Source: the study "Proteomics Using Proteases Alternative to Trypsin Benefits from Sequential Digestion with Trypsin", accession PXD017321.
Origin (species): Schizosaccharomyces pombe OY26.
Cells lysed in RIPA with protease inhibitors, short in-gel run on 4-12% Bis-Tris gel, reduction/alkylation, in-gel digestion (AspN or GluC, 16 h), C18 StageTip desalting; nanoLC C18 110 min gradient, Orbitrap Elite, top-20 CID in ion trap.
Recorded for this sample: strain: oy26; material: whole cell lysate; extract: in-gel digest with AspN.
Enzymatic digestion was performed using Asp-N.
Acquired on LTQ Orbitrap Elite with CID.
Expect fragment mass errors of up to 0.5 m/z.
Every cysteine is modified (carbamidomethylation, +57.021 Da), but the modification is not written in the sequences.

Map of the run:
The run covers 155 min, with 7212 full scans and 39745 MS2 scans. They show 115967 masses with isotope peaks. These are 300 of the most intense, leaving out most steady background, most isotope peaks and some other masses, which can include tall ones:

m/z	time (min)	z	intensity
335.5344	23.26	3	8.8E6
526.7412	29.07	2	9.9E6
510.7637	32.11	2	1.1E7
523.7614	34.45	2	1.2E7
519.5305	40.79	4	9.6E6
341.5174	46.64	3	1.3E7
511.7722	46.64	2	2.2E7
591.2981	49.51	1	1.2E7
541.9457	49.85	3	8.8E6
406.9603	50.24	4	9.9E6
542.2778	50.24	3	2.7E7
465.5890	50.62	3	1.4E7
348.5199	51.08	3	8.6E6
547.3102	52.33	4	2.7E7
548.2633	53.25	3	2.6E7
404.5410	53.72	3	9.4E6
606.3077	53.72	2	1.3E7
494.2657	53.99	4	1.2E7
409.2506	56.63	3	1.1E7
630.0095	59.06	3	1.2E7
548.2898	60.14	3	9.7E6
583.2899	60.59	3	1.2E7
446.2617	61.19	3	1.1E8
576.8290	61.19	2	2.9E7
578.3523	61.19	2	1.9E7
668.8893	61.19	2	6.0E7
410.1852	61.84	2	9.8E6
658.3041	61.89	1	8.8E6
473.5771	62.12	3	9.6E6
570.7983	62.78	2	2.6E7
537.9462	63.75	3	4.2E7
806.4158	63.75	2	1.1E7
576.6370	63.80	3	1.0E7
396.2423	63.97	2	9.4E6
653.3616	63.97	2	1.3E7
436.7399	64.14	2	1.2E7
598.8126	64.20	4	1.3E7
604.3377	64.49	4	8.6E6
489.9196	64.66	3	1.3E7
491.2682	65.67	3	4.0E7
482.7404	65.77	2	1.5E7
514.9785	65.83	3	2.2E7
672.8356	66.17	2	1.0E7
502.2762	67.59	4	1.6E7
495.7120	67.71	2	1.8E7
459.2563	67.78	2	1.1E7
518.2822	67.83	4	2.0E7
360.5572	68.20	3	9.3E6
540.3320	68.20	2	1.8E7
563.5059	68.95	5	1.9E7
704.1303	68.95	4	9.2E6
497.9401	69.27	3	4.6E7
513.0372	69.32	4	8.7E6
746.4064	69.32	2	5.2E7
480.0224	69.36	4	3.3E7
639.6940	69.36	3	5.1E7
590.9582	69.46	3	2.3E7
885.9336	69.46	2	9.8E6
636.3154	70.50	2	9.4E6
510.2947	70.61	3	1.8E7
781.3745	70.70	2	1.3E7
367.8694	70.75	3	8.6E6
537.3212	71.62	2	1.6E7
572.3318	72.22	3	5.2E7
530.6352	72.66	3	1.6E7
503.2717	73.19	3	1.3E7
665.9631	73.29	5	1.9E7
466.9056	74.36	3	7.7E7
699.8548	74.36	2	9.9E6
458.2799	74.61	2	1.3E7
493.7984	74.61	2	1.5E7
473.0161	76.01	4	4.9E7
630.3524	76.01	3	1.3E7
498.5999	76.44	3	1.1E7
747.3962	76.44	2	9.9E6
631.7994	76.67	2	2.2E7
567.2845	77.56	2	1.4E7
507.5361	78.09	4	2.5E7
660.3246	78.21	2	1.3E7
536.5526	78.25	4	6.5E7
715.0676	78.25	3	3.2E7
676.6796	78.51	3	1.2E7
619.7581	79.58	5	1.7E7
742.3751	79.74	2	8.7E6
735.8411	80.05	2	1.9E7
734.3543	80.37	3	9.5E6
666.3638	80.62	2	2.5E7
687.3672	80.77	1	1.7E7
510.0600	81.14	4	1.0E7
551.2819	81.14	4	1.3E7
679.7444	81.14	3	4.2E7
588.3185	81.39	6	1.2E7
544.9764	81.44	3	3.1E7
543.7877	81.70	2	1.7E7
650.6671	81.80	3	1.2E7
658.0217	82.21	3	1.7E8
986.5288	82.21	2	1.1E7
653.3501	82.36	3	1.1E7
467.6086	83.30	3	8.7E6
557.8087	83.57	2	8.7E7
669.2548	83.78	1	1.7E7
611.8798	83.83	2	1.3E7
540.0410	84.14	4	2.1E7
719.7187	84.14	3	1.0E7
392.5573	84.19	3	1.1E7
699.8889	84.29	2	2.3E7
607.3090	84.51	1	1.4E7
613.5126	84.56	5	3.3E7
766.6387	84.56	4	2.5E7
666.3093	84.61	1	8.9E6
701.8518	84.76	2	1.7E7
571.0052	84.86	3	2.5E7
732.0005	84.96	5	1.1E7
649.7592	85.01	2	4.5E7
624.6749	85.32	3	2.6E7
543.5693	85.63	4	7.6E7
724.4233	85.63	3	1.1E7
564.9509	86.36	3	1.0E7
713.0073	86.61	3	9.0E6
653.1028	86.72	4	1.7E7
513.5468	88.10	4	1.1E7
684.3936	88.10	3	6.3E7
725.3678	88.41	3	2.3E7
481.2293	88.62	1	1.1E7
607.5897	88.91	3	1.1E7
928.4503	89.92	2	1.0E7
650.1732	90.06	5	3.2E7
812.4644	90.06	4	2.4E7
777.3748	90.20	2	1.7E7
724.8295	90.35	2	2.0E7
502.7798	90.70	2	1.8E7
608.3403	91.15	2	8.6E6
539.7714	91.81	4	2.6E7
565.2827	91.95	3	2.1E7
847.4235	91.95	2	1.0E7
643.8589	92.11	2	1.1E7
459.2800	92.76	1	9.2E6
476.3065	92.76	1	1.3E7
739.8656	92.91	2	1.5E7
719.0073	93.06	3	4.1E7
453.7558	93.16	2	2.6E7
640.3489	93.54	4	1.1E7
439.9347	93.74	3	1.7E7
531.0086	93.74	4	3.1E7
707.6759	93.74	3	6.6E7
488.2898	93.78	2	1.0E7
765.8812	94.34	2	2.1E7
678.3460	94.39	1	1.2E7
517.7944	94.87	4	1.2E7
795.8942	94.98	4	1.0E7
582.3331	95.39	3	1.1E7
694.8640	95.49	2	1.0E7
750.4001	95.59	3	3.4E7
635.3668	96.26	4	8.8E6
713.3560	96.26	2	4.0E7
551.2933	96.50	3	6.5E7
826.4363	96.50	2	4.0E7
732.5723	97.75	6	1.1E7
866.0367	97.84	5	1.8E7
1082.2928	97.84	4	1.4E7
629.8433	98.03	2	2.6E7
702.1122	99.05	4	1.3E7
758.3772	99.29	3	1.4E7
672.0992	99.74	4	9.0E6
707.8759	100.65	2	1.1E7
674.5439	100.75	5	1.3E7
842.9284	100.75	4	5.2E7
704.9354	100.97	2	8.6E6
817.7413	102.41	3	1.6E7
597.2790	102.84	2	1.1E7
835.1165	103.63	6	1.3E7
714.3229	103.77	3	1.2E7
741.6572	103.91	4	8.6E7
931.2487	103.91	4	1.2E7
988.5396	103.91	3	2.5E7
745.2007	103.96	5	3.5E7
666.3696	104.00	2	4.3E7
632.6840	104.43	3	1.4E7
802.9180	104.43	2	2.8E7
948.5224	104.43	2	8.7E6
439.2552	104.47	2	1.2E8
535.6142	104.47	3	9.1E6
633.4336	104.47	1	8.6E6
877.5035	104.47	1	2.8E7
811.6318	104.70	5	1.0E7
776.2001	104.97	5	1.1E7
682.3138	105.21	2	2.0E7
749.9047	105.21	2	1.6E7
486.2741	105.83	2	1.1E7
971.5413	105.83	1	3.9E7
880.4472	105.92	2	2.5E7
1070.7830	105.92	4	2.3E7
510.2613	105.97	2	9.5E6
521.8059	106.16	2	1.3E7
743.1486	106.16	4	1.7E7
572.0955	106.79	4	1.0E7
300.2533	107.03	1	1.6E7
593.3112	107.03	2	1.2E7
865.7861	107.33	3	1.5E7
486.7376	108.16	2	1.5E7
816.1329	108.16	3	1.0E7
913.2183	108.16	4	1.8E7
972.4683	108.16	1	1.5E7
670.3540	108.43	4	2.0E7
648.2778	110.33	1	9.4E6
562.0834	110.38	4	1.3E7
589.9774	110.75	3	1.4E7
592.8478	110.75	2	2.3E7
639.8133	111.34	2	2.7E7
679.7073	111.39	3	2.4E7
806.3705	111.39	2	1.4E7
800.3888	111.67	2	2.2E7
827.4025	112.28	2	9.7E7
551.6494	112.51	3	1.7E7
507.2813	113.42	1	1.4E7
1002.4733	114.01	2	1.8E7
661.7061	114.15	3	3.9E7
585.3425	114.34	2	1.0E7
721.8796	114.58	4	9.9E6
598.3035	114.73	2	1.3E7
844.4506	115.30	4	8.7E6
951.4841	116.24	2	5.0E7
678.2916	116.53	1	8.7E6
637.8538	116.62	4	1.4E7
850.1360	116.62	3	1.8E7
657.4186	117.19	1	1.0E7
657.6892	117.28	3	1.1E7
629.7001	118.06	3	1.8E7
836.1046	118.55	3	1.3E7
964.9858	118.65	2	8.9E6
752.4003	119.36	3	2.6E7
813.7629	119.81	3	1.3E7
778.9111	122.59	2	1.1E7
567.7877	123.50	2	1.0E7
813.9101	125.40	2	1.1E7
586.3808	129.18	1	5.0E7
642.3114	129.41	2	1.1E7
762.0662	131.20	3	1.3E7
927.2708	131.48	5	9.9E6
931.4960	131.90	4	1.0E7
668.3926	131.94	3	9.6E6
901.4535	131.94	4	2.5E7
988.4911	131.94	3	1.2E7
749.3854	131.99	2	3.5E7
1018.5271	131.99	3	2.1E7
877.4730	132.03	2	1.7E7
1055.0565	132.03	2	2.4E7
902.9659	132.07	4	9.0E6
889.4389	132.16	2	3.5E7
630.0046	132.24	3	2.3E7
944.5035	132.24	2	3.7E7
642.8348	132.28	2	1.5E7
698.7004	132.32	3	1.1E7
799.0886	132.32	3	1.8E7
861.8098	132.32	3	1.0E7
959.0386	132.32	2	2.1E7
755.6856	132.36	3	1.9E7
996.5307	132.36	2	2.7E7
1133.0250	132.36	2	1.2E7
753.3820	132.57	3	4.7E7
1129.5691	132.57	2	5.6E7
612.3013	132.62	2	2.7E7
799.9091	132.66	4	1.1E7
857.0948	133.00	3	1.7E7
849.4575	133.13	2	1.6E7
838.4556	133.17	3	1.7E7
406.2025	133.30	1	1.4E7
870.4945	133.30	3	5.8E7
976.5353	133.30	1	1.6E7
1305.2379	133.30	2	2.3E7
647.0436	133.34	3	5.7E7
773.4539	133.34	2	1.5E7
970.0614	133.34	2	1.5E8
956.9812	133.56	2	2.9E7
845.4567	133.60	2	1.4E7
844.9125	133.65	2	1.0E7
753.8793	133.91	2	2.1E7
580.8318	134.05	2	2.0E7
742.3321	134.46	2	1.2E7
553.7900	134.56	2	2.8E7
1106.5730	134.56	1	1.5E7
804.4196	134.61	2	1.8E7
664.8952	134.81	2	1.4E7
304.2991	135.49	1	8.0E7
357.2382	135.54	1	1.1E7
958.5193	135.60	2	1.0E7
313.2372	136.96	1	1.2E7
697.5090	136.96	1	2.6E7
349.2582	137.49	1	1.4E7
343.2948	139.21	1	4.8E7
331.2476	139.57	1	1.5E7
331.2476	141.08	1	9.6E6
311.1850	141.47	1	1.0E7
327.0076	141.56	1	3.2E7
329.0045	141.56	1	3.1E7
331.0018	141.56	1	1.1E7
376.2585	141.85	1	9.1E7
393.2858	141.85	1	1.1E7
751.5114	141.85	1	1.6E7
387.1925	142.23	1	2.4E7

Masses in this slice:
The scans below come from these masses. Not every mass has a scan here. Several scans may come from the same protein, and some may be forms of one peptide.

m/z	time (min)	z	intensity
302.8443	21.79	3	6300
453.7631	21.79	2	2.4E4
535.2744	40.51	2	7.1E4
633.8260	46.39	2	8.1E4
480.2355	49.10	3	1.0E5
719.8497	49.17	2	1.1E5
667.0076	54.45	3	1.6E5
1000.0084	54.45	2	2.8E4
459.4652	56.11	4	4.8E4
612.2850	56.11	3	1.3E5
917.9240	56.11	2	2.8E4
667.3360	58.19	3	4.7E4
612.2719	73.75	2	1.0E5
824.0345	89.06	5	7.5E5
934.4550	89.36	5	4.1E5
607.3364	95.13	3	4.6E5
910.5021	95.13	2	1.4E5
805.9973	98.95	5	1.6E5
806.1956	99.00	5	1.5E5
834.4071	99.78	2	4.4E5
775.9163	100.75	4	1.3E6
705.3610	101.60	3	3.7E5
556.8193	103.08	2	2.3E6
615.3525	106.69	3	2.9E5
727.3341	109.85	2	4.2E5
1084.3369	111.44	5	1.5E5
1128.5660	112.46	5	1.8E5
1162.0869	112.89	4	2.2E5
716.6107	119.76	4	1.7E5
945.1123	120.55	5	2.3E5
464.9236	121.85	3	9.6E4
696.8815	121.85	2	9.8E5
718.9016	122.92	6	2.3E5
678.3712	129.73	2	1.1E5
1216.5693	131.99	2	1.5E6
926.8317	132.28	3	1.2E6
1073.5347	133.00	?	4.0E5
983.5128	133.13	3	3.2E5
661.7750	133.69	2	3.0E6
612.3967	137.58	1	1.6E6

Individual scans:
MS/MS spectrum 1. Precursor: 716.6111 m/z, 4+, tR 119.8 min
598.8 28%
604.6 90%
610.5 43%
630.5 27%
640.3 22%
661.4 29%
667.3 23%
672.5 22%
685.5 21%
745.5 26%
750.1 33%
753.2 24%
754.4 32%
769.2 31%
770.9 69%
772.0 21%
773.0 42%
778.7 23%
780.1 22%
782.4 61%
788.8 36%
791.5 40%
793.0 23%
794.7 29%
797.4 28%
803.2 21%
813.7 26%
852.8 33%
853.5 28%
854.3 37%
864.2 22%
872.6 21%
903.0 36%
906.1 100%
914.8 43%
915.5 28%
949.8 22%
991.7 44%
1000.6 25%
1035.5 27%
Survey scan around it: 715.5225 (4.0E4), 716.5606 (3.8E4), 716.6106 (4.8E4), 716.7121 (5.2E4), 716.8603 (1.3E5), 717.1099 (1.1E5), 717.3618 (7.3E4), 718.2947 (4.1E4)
Ions assigned: y5 (630.5); y15^2+ (914.8); y15^3+ (610.5); b6 (672.5); b9 (1035.5); b17^2+ (1000.6); b8 or y22-H2O^3+ (872.6)
Putative peptide: DDKLVTLSYPQISKYFTFSPFEHT
Estimated confidence: 0.90
Source protein: NAD-capped RNA hydrolase (SPBC1778.03c, Q9Y7J0)

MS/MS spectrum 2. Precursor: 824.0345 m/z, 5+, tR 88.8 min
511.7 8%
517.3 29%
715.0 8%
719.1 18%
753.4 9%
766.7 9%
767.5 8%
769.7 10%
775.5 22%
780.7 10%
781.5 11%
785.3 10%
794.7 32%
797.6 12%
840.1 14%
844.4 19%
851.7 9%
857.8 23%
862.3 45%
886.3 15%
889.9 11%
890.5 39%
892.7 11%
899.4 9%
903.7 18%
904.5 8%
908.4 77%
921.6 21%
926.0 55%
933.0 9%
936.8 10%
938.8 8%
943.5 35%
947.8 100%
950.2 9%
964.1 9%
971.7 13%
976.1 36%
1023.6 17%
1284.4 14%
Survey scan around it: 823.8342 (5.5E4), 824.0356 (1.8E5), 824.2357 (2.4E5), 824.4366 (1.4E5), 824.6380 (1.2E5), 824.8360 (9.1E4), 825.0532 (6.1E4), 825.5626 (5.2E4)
Ions assigned: nothing assigned
Putative peptide: unassigned

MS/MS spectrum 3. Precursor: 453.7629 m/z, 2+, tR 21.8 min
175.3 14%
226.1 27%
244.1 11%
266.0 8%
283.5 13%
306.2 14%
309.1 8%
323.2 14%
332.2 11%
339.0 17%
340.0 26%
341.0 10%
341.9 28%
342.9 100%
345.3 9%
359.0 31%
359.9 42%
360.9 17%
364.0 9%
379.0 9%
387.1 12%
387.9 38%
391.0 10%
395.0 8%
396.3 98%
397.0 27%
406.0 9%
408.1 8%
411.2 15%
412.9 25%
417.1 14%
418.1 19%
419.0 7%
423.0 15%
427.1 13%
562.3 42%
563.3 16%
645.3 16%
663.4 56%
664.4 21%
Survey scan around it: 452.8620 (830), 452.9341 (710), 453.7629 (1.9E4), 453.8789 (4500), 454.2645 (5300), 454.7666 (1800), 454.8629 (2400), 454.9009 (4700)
Ions assigned: y1 (175.3); y2 (306.2); y4 (562.3); y5 (663.4); y5^2+ (332.2); y6^2+ (396.3); b2 (244.1); b3 (345.3); b2-H2O (226.1); y4 13C (563.3); y5 13C (664.4)
Putative peptide: DKTKKMR
Estimated confidence: 0.90
Source protein: Ribosome assembly protein 1 (ria1, O74945)

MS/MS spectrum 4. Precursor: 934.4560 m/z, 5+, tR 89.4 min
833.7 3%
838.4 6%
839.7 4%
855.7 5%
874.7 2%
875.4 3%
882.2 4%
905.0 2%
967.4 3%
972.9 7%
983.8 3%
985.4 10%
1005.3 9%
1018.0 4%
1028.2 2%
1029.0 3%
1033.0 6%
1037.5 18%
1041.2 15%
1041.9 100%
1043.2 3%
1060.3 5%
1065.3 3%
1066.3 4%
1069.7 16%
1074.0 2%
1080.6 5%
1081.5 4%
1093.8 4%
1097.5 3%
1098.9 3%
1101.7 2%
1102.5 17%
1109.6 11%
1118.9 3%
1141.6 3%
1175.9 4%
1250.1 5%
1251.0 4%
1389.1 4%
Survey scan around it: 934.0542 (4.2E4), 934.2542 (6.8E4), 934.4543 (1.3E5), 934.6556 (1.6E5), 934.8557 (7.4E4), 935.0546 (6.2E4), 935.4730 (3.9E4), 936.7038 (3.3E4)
Ions assigned: y7 (838.4); y8 (967.4); y9 (1080.6); y9 13C (1081.5)
Putative peptide: DFNQPETSPKGIIMSAVRNHGCFQYSLHNEKLEPVQVHMQ selected as M+2
Estimated confidence: 0.55
Source protein: 3'(2'),5'-bisphosphate nucleotidase (tol1, O94505), if the peptide is right

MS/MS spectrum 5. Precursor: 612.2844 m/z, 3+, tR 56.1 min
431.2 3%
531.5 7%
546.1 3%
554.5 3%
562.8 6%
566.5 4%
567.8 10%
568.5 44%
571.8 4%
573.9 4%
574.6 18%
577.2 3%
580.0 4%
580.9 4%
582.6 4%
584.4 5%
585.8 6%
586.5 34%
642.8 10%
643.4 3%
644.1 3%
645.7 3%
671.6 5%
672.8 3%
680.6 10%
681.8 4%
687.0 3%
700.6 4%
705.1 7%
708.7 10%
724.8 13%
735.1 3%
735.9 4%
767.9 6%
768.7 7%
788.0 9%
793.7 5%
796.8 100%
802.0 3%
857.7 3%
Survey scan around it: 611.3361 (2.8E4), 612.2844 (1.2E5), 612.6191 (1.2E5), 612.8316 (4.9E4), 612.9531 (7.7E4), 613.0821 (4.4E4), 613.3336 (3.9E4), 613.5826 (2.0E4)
Ions assigned: y10^2+ (574.6); y11^2+ (642.8); y12^2+ (724.8); y13^2+ (767.9); y14^2+ (796.8); b13^2+ (708.7)
Putative peptide: DQGSYHGGRNGRMWTL
Estimated confidence: 0.99
Source protein: 3'(2'),5'-bisphosphate nucleotidase (tol1, O94505)

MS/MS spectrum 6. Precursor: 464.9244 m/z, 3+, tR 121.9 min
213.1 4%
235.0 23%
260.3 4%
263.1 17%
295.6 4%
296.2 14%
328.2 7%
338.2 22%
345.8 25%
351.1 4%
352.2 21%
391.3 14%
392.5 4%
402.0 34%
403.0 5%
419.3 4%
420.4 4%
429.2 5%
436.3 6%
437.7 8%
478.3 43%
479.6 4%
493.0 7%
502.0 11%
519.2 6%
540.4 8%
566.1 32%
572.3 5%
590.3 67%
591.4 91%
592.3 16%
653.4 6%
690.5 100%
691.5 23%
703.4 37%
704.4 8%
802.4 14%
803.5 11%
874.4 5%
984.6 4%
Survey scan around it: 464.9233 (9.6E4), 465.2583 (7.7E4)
Ions assigned: y2 (260.3); y3 (391.3); y4 (478.3); y5 (591.4); y6 (690.5); y6^2+ (345.8); y8 (874.4); y8^2+ (437.7); y11^2+ (566.1); b2 (263.1); b5 (519.2); b6 (590.3); b6^2+ (295.6); b7 (703.4); b7^2+ (352.2); b8 (802.4); b8^2+ (402.0); b6-H2O (572.3); a2 (235.0); y9^2+ or b10^2+ (502.0); y5 13C (592.3); y6 13C (691.5); b7 13C (704.4)
Putative peptide: DFGAQAIVISMLK
Estimated confidence: 0.99
Source protein: 3'(2'),5'-bisphosphate nucleotidase (tol1, O94505)

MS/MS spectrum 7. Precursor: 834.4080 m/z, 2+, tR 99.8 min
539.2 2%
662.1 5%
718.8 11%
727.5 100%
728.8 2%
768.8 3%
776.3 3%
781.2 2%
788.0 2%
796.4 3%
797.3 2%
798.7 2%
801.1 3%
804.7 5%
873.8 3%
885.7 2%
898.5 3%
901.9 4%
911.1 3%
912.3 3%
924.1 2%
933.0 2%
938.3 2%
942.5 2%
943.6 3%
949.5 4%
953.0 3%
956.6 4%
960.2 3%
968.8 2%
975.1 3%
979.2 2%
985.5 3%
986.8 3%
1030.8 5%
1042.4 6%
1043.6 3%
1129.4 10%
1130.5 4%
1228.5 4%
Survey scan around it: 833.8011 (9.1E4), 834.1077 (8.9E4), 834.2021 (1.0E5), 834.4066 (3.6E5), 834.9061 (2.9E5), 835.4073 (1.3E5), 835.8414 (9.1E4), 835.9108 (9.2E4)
Ions assigned: y7 (898.5); y8 (985.5); y10 (1129.4); y11 (1228.5); y13^2+ (727.5); b5 (539.2); b9-H2O (912.3); y13-H2O^2+ or y13-NH3^2+ (718.8); y10 13C (1130.5)
Putative peptide: DVPQVSGSCELNLHL
Estimated confidence: 0.99
Source protein: Uncharacterized but2-like protein C27D7.09c (SPAC27D7.09c, O42663)

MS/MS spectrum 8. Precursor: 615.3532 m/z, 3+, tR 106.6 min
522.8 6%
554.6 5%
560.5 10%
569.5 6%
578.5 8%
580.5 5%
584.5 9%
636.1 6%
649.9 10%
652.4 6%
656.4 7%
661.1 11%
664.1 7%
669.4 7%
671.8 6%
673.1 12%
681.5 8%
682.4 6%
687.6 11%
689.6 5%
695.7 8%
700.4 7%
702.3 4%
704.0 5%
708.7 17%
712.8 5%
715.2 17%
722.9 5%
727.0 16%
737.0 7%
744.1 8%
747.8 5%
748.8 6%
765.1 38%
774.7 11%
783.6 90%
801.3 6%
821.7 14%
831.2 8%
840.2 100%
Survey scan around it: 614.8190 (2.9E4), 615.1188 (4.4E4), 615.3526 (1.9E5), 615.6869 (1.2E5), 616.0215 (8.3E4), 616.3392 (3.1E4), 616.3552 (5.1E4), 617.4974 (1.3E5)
Ions assigned: y12^2+ (673.1); y13^2+ (708.7); y14^2+ (765.1); y15^2+ (821.7); b8 (801.3); b14^2+ (727.0); b15^2+ (783.6); b16^2+ (840.2); b16^3+ (560.5); b13-H2O^2+ (661.1)
Putative peptide: DSIIAFGPKRVGPNILF
Estimated confidence: 0.99
Source protein: Ribosome assembly protein 1 (ria1, O74945)

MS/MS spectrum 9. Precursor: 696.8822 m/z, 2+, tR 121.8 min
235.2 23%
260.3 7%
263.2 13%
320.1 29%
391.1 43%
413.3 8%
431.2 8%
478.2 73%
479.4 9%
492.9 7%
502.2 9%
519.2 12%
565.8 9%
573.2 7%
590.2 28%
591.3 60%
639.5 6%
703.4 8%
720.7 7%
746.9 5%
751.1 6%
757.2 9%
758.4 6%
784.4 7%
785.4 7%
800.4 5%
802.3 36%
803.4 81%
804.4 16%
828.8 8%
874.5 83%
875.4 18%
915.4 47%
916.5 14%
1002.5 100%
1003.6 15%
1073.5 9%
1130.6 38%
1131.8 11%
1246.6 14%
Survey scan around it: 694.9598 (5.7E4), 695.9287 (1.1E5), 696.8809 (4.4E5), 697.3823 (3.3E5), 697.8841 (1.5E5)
The same neutral mass as scan 6, in a different charge state and at about the same time. The peaks in common include scan 6's b6, b7, b8, y2, y4, y5, y8 and y11^2+.
Ions assigned: y2 (260.3); y4 (478.2); y5 (591.3); y7 (803.4); y8 (874.5); y9 (1002.5); y10 (1073.5); y11 (1130.6); y11^2+ (565.8); y12^2+ (639.5); b2 (263.2); b3 (320.1); b5 (519.2); b6 (590.2); b7 (703.4); b8 (802.3); b9 (915.4); b12 (1246.6); y9-H2O^2+ (492.9); b8-H2O (784.4); b4 or y3 (391.1); b5-NH3 or y9^2+ (502.2); y4 13C (479.4); y7 13C (804.4); y8 13C (875.4); b9 13C (916.5); y9 13C (1003.6); y11 13C (1131.8)
Putative peptide: DFGAQAIVISMLK
Estimated confidence: 0.99
Source protein: 3'(2'),5'-bisphosphate nucleotidase (tol1, O94505)

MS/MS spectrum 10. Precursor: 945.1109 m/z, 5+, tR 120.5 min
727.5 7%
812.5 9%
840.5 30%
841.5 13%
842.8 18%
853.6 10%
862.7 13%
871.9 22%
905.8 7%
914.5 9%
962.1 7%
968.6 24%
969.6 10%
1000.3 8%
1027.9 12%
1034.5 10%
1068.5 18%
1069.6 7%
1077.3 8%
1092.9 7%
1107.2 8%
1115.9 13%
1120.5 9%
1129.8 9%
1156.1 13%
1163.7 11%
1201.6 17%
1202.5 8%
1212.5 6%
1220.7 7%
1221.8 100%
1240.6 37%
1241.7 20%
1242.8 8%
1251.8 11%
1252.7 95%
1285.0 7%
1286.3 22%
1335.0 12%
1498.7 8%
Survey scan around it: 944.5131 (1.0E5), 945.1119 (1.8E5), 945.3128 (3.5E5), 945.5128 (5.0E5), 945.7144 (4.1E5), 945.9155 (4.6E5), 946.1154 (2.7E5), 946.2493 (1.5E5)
Ions assigned: nothing assigned
Putative peptide: not identified

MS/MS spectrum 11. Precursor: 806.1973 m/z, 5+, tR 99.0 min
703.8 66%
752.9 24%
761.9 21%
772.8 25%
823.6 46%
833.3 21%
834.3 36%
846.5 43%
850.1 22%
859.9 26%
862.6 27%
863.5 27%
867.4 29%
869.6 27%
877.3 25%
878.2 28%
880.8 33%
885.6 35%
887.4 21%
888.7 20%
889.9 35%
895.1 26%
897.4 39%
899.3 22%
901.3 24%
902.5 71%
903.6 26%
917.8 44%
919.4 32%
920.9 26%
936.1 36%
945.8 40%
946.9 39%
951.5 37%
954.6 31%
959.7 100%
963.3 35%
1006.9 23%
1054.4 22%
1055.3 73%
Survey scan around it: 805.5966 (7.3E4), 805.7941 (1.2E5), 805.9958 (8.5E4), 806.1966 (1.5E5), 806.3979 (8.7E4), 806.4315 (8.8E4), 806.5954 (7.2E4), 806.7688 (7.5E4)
Ions assigned: y7 (823.6); y15^2+ (862.6); y19^2+ (1054.4); b16^2+ or y24^3+ (902.5)
Putative peptide: DEIEDDGSKSSRTFVHLPSSIEAEEAEEIGVEHLLR selected as M+3
Estimated confidence: 0.90
Source protein: 26S proteasome regulatory subunit rpn8 (rpn8, O74440)

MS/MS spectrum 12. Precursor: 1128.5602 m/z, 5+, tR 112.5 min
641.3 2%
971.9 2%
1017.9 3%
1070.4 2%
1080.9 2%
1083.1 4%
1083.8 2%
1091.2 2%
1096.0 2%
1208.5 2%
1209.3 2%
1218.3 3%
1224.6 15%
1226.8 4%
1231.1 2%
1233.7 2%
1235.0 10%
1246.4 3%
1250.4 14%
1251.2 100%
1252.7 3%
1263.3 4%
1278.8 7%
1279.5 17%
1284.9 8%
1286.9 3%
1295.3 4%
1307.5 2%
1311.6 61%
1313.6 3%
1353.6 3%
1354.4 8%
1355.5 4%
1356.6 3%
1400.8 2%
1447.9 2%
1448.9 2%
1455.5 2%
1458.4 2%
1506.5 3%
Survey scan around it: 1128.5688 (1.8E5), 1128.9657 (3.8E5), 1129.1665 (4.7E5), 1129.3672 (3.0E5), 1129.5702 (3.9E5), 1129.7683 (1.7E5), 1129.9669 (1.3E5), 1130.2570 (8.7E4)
Ions assigned: nothing assigned
Putative peptide: unidentified

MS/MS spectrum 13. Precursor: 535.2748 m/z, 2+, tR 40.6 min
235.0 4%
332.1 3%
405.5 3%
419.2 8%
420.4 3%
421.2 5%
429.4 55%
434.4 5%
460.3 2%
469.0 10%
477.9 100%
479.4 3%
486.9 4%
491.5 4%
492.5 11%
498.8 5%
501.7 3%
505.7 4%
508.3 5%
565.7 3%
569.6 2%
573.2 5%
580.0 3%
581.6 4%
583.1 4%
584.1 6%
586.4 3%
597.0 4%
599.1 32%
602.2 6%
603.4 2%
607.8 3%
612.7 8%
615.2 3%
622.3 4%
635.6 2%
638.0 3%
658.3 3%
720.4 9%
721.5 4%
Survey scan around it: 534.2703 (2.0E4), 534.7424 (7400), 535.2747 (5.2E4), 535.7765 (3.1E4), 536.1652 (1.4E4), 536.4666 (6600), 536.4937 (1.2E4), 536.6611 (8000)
Ions assigned: y6 (720.4); y7^2+ (429.4); y8^2+ (477.9); b3-H2O (332.1); y6 13C (721.5)
Putative peptide: DPHFQKVAQ
Estimated confidence: 0.95
Source protein: 3'(2'),5'-bisphosphate nucleotidase (tol1, O94505)

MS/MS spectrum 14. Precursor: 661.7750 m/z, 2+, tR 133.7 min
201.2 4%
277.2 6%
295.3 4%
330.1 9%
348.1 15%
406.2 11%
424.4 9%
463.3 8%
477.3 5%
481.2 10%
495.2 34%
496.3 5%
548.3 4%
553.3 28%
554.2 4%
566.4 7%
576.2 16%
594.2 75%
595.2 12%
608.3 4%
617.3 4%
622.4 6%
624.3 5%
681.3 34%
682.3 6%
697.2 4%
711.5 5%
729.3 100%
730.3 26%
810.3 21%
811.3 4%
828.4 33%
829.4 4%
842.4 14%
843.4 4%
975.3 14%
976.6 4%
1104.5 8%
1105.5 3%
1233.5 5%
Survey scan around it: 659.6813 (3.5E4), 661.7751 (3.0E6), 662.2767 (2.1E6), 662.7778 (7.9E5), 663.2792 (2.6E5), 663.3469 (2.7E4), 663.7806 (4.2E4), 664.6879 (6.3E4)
Ions assigned: y3 (348.1); y4 (495.2); y6 (729.3); y7 (842.4); b4 (481.2); b5 (594.2); b6 (681.3); b7 (828.4); b8 (975.3); b9 (1104.5); b10 (1233.5); y2-H2O (201.2); y3-H2O (330.1); y4-H2O (477.3); y5-H2O (624.3); b5-H2O (576.2); b7-H2O (810.3); y4 13C (496.3); b5 13C (595.2); b6 13C (682.3); y6 13C (730.3); b7 13C (829.4); y7 13C (843.4); b9 13C (1105.5)
Putative peptide: DDSYLSFFEEA
Estimated confidence: 0.99
Source protein: Uncharacterized but2-like protein C27D7.09c (SPAC27D7.09c, O42663) (or a close relative)

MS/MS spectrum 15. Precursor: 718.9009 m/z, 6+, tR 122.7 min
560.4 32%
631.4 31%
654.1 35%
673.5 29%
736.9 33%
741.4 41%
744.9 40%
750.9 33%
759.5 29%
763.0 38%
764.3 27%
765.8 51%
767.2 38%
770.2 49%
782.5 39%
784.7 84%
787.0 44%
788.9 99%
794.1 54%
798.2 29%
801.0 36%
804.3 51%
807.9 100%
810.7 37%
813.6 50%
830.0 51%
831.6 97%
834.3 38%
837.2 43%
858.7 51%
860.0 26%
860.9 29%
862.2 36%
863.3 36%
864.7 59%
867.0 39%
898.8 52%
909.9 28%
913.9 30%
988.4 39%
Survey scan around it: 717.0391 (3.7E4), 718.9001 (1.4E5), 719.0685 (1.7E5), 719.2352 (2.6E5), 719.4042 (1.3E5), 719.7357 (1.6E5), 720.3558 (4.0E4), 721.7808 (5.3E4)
Ions assigned: y6 (560.4); y7 (631.4); y16^2+ (860.0); y17^2+ (909.9)
Putative peptide: [+42.0106]-SFDAEKQLAIAAVRRASYLTEKVFNQLIKEKSAAGALTK
Estimated confidence: 0.60
Source protein: 3'(2'),5'-bisphosphate nucleotidase (tol1, O94505), if the peptide is right

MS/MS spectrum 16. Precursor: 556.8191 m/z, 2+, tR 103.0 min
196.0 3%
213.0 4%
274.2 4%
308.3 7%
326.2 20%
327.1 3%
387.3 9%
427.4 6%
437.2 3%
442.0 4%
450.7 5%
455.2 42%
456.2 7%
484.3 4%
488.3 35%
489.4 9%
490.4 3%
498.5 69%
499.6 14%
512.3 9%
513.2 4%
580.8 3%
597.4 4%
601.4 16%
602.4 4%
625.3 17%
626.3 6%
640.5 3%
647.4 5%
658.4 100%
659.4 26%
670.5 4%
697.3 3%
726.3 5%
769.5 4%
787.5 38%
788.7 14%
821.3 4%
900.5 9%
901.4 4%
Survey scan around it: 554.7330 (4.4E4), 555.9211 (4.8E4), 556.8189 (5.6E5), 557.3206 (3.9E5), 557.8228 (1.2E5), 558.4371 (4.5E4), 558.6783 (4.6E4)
Ions assigned: y2 (274.2); y3 (387.3); y4 (488.3); y5 (601.4); y6 (658.4); y7 (787.5); y8 (900.5); b2 (213.0); b3 (326.2); b4 (455.2); b5 (512.3); b6 (625.3); b7 (726.3); b9^2+ (498.5); y6-H2O (640.5); y7-H2O (769.5); b2-NH3 (196.0); b3-H2O (308.3); b4-H2O (437.2); a5 (484.3); b4 13C (456.2); y4 13C (489.4); b5 13C (513.2); y5 13C (602.4); b6 13C (626.3); y6 13C (659.4); y7 13C (788.7); y8 13C (901.4)
Putative peptide: DPLEGLTLRV
Estimated confidence: 0.99
Source protein: Uncharacterized but2-like protein C27D7.09c (SPAC27D7.09c, O42663) (or a close relative)

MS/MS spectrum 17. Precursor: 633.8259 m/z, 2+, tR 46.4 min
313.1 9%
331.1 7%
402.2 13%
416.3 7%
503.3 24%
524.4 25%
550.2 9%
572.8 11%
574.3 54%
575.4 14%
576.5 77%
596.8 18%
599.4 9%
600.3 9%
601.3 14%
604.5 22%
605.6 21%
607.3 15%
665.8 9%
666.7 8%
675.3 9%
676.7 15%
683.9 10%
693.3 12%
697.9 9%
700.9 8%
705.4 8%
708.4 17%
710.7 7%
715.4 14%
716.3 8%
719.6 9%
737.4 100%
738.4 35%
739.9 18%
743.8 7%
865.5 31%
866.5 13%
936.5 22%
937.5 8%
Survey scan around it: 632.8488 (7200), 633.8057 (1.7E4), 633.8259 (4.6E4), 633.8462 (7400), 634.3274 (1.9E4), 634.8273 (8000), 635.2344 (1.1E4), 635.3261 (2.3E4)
Ions assigned: y4 (416.3); y5 (503.3); y6 (574.3); y7 (737.4); y8 (865.5); y9 (936.5); y11^2+ (576.5); b3 (331.1); b4 (402.2); b6 (693.3); b3-H2O (313.1); b6-H2O (675.3); y6 13C (575.4); y7 13C (738.4); y8 13C (866.5); y9 13C (937.5)
Putative peptide: DSQAKYASLARG
Estimated confidence: 0.99
Source protein: 3'(2'),5'-bisphosphate nucleotidase (tol1, O94505)

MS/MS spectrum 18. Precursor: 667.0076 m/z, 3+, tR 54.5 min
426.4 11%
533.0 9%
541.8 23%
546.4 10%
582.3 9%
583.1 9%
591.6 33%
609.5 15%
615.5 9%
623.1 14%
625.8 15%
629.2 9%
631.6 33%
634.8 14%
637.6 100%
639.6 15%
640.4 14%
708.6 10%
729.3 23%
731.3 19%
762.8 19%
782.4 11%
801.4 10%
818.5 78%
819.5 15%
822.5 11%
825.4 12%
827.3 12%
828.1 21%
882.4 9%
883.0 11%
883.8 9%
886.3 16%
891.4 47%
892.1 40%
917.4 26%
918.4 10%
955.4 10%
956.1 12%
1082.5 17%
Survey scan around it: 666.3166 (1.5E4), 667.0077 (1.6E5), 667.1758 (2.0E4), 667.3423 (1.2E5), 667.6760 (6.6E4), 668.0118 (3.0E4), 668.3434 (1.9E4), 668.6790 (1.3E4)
Ions assigned: y5 (546.4); y7 (731.3); y8 (818.5); y9 (917.4); y12^2+ (609.5); y17^2+ (886.3); b7 (782.4); b10 (1082.5); b10^2+ (541.8); b11^2+ (591.6); b12^2+ (634.8); b15^2+ (762.8); b16^2+ (827.3); b17^2+ (891.4); b18^2+ (955.4); b18^3+ (637.6); b11-H2O^2+ (582.3); b12-H2O^2+ (625.8); y8 13C (819.5); y9 13C (918.4)
Putative peptide: DIKPTVQNGEVSANAEQKA
Estimated confidence: 0.99
Source protein: 26S proteasome regulatory subunit rpn8 (rpn8, O74440)

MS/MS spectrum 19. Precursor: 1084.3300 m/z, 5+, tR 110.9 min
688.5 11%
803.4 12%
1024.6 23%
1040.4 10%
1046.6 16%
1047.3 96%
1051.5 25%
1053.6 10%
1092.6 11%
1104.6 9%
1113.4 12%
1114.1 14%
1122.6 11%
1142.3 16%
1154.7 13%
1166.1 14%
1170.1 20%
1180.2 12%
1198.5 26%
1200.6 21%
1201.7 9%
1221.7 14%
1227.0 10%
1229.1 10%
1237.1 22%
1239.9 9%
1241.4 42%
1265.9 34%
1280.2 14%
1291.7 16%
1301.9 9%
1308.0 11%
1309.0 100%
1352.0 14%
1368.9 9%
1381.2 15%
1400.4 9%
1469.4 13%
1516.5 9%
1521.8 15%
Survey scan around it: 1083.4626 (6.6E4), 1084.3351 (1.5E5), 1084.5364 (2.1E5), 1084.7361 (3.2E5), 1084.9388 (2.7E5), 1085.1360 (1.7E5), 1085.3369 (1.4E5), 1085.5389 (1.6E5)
Ions assigned: nothing assigned
Putative peptide: unassigned

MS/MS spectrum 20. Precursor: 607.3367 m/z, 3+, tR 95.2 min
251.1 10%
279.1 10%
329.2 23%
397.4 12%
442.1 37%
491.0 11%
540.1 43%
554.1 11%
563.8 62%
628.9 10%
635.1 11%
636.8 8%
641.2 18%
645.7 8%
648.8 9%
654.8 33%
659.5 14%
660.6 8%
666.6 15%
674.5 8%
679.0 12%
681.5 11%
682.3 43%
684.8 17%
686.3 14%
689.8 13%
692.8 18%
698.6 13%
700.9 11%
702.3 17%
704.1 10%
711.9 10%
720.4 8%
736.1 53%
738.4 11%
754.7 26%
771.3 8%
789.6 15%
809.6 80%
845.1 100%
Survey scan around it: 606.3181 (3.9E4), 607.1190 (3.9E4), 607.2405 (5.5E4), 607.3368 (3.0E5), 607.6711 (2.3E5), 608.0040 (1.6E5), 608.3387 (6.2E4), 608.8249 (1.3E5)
Ions assigned: y6 (698.6); b13^2+ (654.8); b14^2+ (736.1); b15^2+ (809.6); b15^3+ (540.1); b16^2+ (845.1); b16^3+ (563.8); b8-H2O^2+ (397.4); b13-H2O^2+ (645.7)
Putative peptide: DVKPKSVGLPTNAYFAI
Estimated confidence: 0.90
Source protein: 26S proteasome regulatory subunit rpn8 (rpn8, O74440)

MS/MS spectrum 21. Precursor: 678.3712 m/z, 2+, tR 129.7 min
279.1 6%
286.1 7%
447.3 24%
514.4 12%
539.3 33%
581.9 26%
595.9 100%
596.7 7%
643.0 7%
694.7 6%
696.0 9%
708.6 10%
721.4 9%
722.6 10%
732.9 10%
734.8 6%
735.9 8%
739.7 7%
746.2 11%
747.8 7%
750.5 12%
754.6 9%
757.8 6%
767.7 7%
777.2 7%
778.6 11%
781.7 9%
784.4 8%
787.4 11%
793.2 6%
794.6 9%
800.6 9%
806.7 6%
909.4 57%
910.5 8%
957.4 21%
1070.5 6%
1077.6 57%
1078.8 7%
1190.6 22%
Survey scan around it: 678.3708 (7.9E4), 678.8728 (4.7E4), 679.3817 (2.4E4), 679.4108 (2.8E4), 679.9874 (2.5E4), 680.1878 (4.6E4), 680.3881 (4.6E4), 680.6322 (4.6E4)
Ions assigned: y2 (279.1); y4 (447.3); y8 (957.4); y9 (1070.5); b3 (286.1); b8 (909.4); b10 (1077.6); b10^2+ (539.3); b11 (1190.6); b11^2+ (595.9); b8 13C (910.5)
Putative peptide: DGLLPHLYPAIF
Estimated confidence: 0.99
Source protein: Uncharacterized protein C1105.01 (SPBC1105.01, Q9Y824)

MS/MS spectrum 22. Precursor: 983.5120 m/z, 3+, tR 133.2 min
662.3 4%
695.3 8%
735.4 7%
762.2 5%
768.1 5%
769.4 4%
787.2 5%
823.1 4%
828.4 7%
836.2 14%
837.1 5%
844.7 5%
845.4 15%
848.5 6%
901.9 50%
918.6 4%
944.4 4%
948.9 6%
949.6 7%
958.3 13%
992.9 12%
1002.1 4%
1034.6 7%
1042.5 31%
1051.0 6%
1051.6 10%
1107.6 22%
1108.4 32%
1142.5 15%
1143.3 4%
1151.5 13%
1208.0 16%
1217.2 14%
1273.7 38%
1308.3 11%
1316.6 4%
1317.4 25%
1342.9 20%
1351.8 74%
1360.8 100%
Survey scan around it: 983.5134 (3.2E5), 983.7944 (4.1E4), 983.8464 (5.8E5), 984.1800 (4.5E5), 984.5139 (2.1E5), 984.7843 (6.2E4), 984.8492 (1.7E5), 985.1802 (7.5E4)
Ions assigned: y7 (735.4); y8 (848.5); y10 (1034.6); b7 (828.4); b15^2+ (845.4); b16^2+ (901.9); b17^2+ (958.3); b20^2+ (1107.6); b21^2+ (1151.5); b15-H2O^2+ (836.2); b18-H2O^2+ or b18-NH3^2+ (992.9); b19-H2O^2+ or b19-NH3^2+ (1042.5); b21-H2O^2+ or b21-NH3^2+ (1142.5)
Putative peptide: DAGERWLPVHSPETILISVISMLSSPN
Estimated confidence: 0.90
Source protein: Ubiquitin-conjugating enzyme E2 15 (ubc15, Q9Y818)

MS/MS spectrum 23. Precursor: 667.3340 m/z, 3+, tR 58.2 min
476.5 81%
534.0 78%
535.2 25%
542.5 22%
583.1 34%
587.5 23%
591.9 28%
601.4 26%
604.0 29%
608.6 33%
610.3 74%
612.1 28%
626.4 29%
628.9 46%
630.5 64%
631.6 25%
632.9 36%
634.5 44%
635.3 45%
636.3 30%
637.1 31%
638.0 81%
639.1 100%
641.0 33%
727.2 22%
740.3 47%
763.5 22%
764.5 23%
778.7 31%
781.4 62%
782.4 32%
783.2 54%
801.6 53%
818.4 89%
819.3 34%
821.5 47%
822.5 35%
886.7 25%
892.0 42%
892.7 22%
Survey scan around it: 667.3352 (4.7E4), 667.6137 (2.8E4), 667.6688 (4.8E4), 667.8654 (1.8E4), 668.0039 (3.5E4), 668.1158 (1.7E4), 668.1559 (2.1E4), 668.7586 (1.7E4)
Against scan 18, the neutral mass is about 0.98 Da heavier. Recurring here: scan 18's b11^2+, y8 and y17^2+.
Ions assigned: y8 (818.4); y17^2+ (886.7); b10^2+ (542.5); b11^2+ (591.9); b12^2+ (635.3); b15^2+ (763.5); b17^2+ (892.0); b7-H2O (764.5); b12-H2O^2+ or a6 (626.4); y8 13C (819.3)
Putative peptide: DIKPTVQN[+0.9840]GEVSANAEQKA
Estimated confidence: 0.75
Next best: DIKPTVQ[+0.9840]NGEVSANAEQKA (0.05)
Source protein: 26S proteasome regulatory subunit rpn8 (rpn8, O74440), if the peptide is right

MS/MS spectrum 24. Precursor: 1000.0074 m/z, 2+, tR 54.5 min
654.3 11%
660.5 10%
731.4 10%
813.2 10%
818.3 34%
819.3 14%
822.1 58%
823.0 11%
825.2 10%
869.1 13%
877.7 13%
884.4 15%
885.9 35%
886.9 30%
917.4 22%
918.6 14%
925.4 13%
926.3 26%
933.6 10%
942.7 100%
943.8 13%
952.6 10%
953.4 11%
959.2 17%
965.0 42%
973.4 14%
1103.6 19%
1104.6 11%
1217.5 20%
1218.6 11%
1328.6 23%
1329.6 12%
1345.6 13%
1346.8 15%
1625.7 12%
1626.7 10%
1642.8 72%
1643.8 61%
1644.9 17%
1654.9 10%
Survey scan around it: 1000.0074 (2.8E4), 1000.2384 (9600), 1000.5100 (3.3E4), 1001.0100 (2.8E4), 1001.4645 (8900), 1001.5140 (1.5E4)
Same neutral mass as scan 18, at another charge and at about the same time. The peaks in common include that scan's y7, y8, y9 and y17^2+.
Ions assigned: y7 (731.4); y8 (818.3); y9 (917.4); y11 (1103.6); y12 (1217.5); y13 (1345.6); y16 (1642.8); y16^2+ (822.1); y17^2+ (885.9); y18^2+ (942.7); b6 (654.3); b9 (953.4); y13-NH3 (1328.6); y16-NH3 (1625.7); y18-H2O^2+ (933.6); a9 (925.4); y8 13C (819.3); y9 13C (918.6); y11 13C (1104.6); y12 13C (1218.6); y13-NH3 13C (1329.6); y16-NH3 13C (1626.7); y16 13C (1643.8)
Putative peptide: DIKPTVQNGEVSANAEQKA
Estimated confidence: 0.99
Source protein: 26S proteasome regulatory subunit rpn8 (rpn8, O74440)

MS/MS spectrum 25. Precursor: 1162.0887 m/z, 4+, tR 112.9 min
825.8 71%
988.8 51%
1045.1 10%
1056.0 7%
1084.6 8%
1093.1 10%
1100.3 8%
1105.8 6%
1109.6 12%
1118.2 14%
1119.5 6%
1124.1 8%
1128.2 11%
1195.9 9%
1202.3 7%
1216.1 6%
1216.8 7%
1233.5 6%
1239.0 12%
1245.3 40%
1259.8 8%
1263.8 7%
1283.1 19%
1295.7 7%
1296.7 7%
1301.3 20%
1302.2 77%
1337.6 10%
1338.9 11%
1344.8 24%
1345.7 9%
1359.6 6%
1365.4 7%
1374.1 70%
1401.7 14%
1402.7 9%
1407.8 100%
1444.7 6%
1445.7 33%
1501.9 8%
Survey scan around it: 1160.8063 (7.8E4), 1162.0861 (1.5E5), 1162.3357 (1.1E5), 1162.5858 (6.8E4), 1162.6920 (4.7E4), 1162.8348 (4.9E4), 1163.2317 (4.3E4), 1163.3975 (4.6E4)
Ions assigned: nothing assigned
Putative peptide: unidentified

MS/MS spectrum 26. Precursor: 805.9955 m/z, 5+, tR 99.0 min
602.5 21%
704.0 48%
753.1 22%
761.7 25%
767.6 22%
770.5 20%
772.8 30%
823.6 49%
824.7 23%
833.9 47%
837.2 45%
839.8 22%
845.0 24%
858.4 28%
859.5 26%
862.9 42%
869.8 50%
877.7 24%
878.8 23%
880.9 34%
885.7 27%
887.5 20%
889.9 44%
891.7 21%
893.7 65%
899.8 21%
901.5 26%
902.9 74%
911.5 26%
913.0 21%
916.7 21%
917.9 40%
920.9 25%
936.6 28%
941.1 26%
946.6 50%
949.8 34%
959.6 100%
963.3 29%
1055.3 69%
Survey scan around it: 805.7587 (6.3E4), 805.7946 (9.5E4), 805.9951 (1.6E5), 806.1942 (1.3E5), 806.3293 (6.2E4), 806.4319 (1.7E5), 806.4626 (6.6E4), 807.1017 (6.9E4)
Ions assigned: y7 (823.6); y8 (936.6); b15^2+ (833.9); y24^3+ or b16^2+ (902.9); y7 13C (824.7)
Putative peptide: DEIEDDGSKSSRTFVHLPSSIEAEEAEEIGVEHLLR selected as M+2
Estimated confidence: 0.90
Source protein: 26S proteasome regulatory subunit rpn8 (rpn8, O74440)

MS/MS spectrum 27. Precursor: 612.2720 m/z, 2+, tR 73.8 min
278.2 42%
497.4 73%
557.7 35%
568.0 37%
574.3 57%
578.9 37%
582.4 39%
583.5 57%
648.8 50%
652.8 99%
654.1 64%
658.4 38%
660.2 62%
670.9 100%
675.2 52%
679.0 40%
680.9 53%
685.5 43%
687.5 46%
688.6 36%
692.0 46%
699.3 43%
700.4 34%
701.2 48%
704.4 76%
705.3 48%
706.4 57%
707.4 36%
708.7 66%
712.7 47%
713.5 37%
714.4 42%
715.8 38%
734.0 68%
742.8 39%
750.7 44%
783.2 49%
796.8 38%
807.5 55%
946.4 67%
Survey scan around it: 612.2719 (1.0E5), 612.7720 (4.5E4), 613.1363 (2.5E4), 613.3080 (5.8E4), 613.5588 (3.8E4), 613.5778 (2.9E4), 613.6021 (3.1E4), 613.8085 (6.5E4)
Ions assigned: y2 (278.2); y6 (706.4); y7 (807.5); y8^2+ (497.4); b8 (946.4)
Putative peptide: DDWTNSQVKM
Estimated confidence: 0.90
Source protein: NAD-capped RNA hydrolase (SPBC1778.03c, Q9Y7J0)

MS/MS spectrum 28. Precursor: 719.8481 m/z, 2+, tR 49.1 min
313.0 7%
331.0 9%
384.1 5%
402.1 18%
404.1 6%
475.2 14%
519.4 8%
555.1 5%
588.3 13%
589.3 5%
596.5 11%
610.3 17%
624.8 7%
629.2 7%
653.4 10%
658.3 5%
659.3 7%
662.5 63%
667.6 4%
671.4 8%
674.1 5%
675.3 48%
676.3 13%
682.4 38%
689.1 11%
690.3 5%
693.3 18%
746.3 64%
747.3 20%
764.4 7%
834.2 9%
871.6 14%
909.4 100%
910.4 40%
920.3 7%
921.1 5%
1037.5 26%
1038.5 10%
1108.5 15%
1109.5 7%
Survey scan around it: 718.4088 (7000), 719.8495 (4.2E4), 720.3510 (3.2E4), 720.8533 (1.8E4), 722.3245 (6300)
Against scan 17, this peptide measures about 172.04 Da heavier. Recurring here: that scan's b3, b4 and b6. Shifted by that mass: that scan's y4 to 588.3 (y6 here), y5 to 675.3 (y7 here), y6 to 746.3 (y8 here), y7 to 909.4 (y9 here), y8 to 1037.5 (y10 here).
Ions assigned: y4 (404.1); y5 (475.2); y6 (588.3); y7 (675.3); y8 (746.3); y9 (909.4); y10 (1037.5); y10^2+ (519.4); y11 (1108.5); y13^2+ (662.5); b3 (331.0); b4 (402.1); b6 (693.3); b7 (764.4); b11^2+ (596.5); b12^2+ (624.8); b13^2+ (682.4); y7-NH3 (658.3); y13-H2O^2+ (653.4); b3-H2O (313.0); b4-H2O (384.1); b8-NH3 (834.2); y6 13C (589.3); y9 13C (910.4); y10 13C (1038.5); y11 13C (1109.5)
Putative peptide: DSQAKYASLARGDG
Estimated confidence: 0.99
Source protein: 3'(2'),5'-bisphosphate nucleotidase (tol1, O94505)

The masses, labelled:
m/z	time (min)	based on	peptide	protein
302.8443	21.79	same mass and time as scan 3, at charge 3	DKTKKMR	ria1
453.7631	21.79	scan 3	DKTKKMR	ria1
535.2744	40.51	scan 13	DPHFQKVAQ	tol1
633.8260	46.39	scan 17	DSQAKYASLARG	tol1
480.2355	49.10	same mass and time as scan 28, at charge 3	DSQAKYASLARGDG	tol1
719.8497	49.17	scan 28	DSQAKYASLARGDG	tol1
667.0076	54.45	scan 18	DIKPTVQNGEVSANAEQKA	rpn8
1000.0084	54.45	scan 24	DIKPTVQNGEVSANAEQKA	rpn8
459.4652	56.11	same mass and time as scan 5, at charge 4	DQGSYHGGRNGRMWTL	tol1
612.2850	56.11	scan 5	DQGSYHGGRNGRMWTL	tol1
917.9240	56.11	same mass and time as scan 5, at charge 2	DQGSYHGGRNGRMWTL	tol1
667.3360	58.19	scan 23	DIKPTVQN[+0.9840]GEVSANAEQKA (uncertain)	rpn8, if the peptide is right
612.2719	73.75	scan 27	DDWTNSQVKM	SPBC1778.03c
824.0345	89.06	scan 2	unknown	-
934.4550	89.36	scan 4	DFNQPETSPKGIIMSAVRNHGCFQYSLHNEKLEPVQVHMQ selected as M+2 (uncertain)	tol1, if the peptide is right
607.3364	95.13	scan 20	DVKPKSVGLPTNAYFAI	rpn8
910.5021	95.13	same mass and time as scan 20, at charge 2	DVKPKSVGLPTNAYFAI	rpn8
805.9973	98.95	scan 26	DEIEDDGSKSSRTFVHLPSSIEAEEAEEIGVEHLLR selected as M+2	rpn8
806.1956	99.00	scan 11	DEIEDDGSKSSRTFVHLPSSIEAEEAEEIGVEHLLR selected as M+3	rpn8
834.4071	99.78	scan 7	DVPQVSGSCELNLHL	SPAC27D7.09c
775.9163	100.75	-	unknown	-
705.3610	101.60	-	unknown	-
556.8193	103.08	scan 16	DPLEGLTLRV	SPAC27D7.09c (or a close relative)
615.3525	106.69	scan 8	DSIIAFGPKRVGPNILF	ria1
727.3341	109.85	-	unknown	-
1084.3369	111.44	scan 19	unknown	-
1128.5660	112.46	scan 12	unknown	-
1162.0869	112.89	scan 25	unknown	-
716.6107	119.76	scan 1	DDKLVTLSYPQISKYFTFSPFEHT	SPBC1778.03c
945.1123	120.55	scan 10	unknown	-
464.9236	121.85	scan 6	DFGAQAIVISMLK	tol1
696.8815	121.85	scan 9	DFGAQAIVISMLK	tol1
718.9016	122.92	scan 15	[+42.0106]-SFDAEKQLAIAAVRRASYLTEKVFNQLIKEKSAAGALTK (uncertain)	tol1, if the peptide is right
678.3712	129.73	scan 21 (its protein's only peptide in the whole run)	DGLLPHLYPAIF	SPBC1105.01 (rests on one peptide)
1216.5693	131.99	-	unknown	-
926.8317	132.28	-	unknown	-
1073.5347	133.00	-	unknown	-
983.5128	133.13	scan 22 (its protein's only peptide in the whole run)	DAGERWLPVHSPETILISVISMLSSPN	ubc15 (rests on one peptide)
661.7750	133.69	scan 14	DDSYLSFFEEA	SPAC27D7.09c (or a close relative)
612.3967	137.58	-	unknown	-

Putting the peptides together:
- Scans 1 and 27: 2 peptides of NAD-capped RNA hydrolase (SPBC1778.03c, Q9Y7J0). These scans cover residues 63-86 and 367-376 of its 376 residues.
- Scans 3 and 8: 2 peptides of Ribosome assembly protein 1 (ria1, O74945). These scans cover residues 749-772 of its 1000 residues.
- Scans 5, 6, 9, 13, 17 and 28: 5 peptides of 3'(2'),5'-bisphosphate nucleotidase (tol1, O94505). These scans cover residues 50-62, 120-135, 255-268 and 345-353 of its 353 residues. Scans 4 and 15 may belong here too.
- Scans 7, 14 and 16: 3 peptides of Uncharacterized but2-like protein C27D7.09c (SPAC27D7.09c, O42663). These scans cover residues 272-286 and 363-383 of its 383 residues. 2 of the peptides could also come from a close relative.
- Scans 11, 18, 20, 24 and 26: 3 peptides of 26S proteasome regulatory subunit rpn8 (rpn8, O74440). These scans cover residues 132-184 and 306-324 of its 324 residues. Scan 23 may belong here too.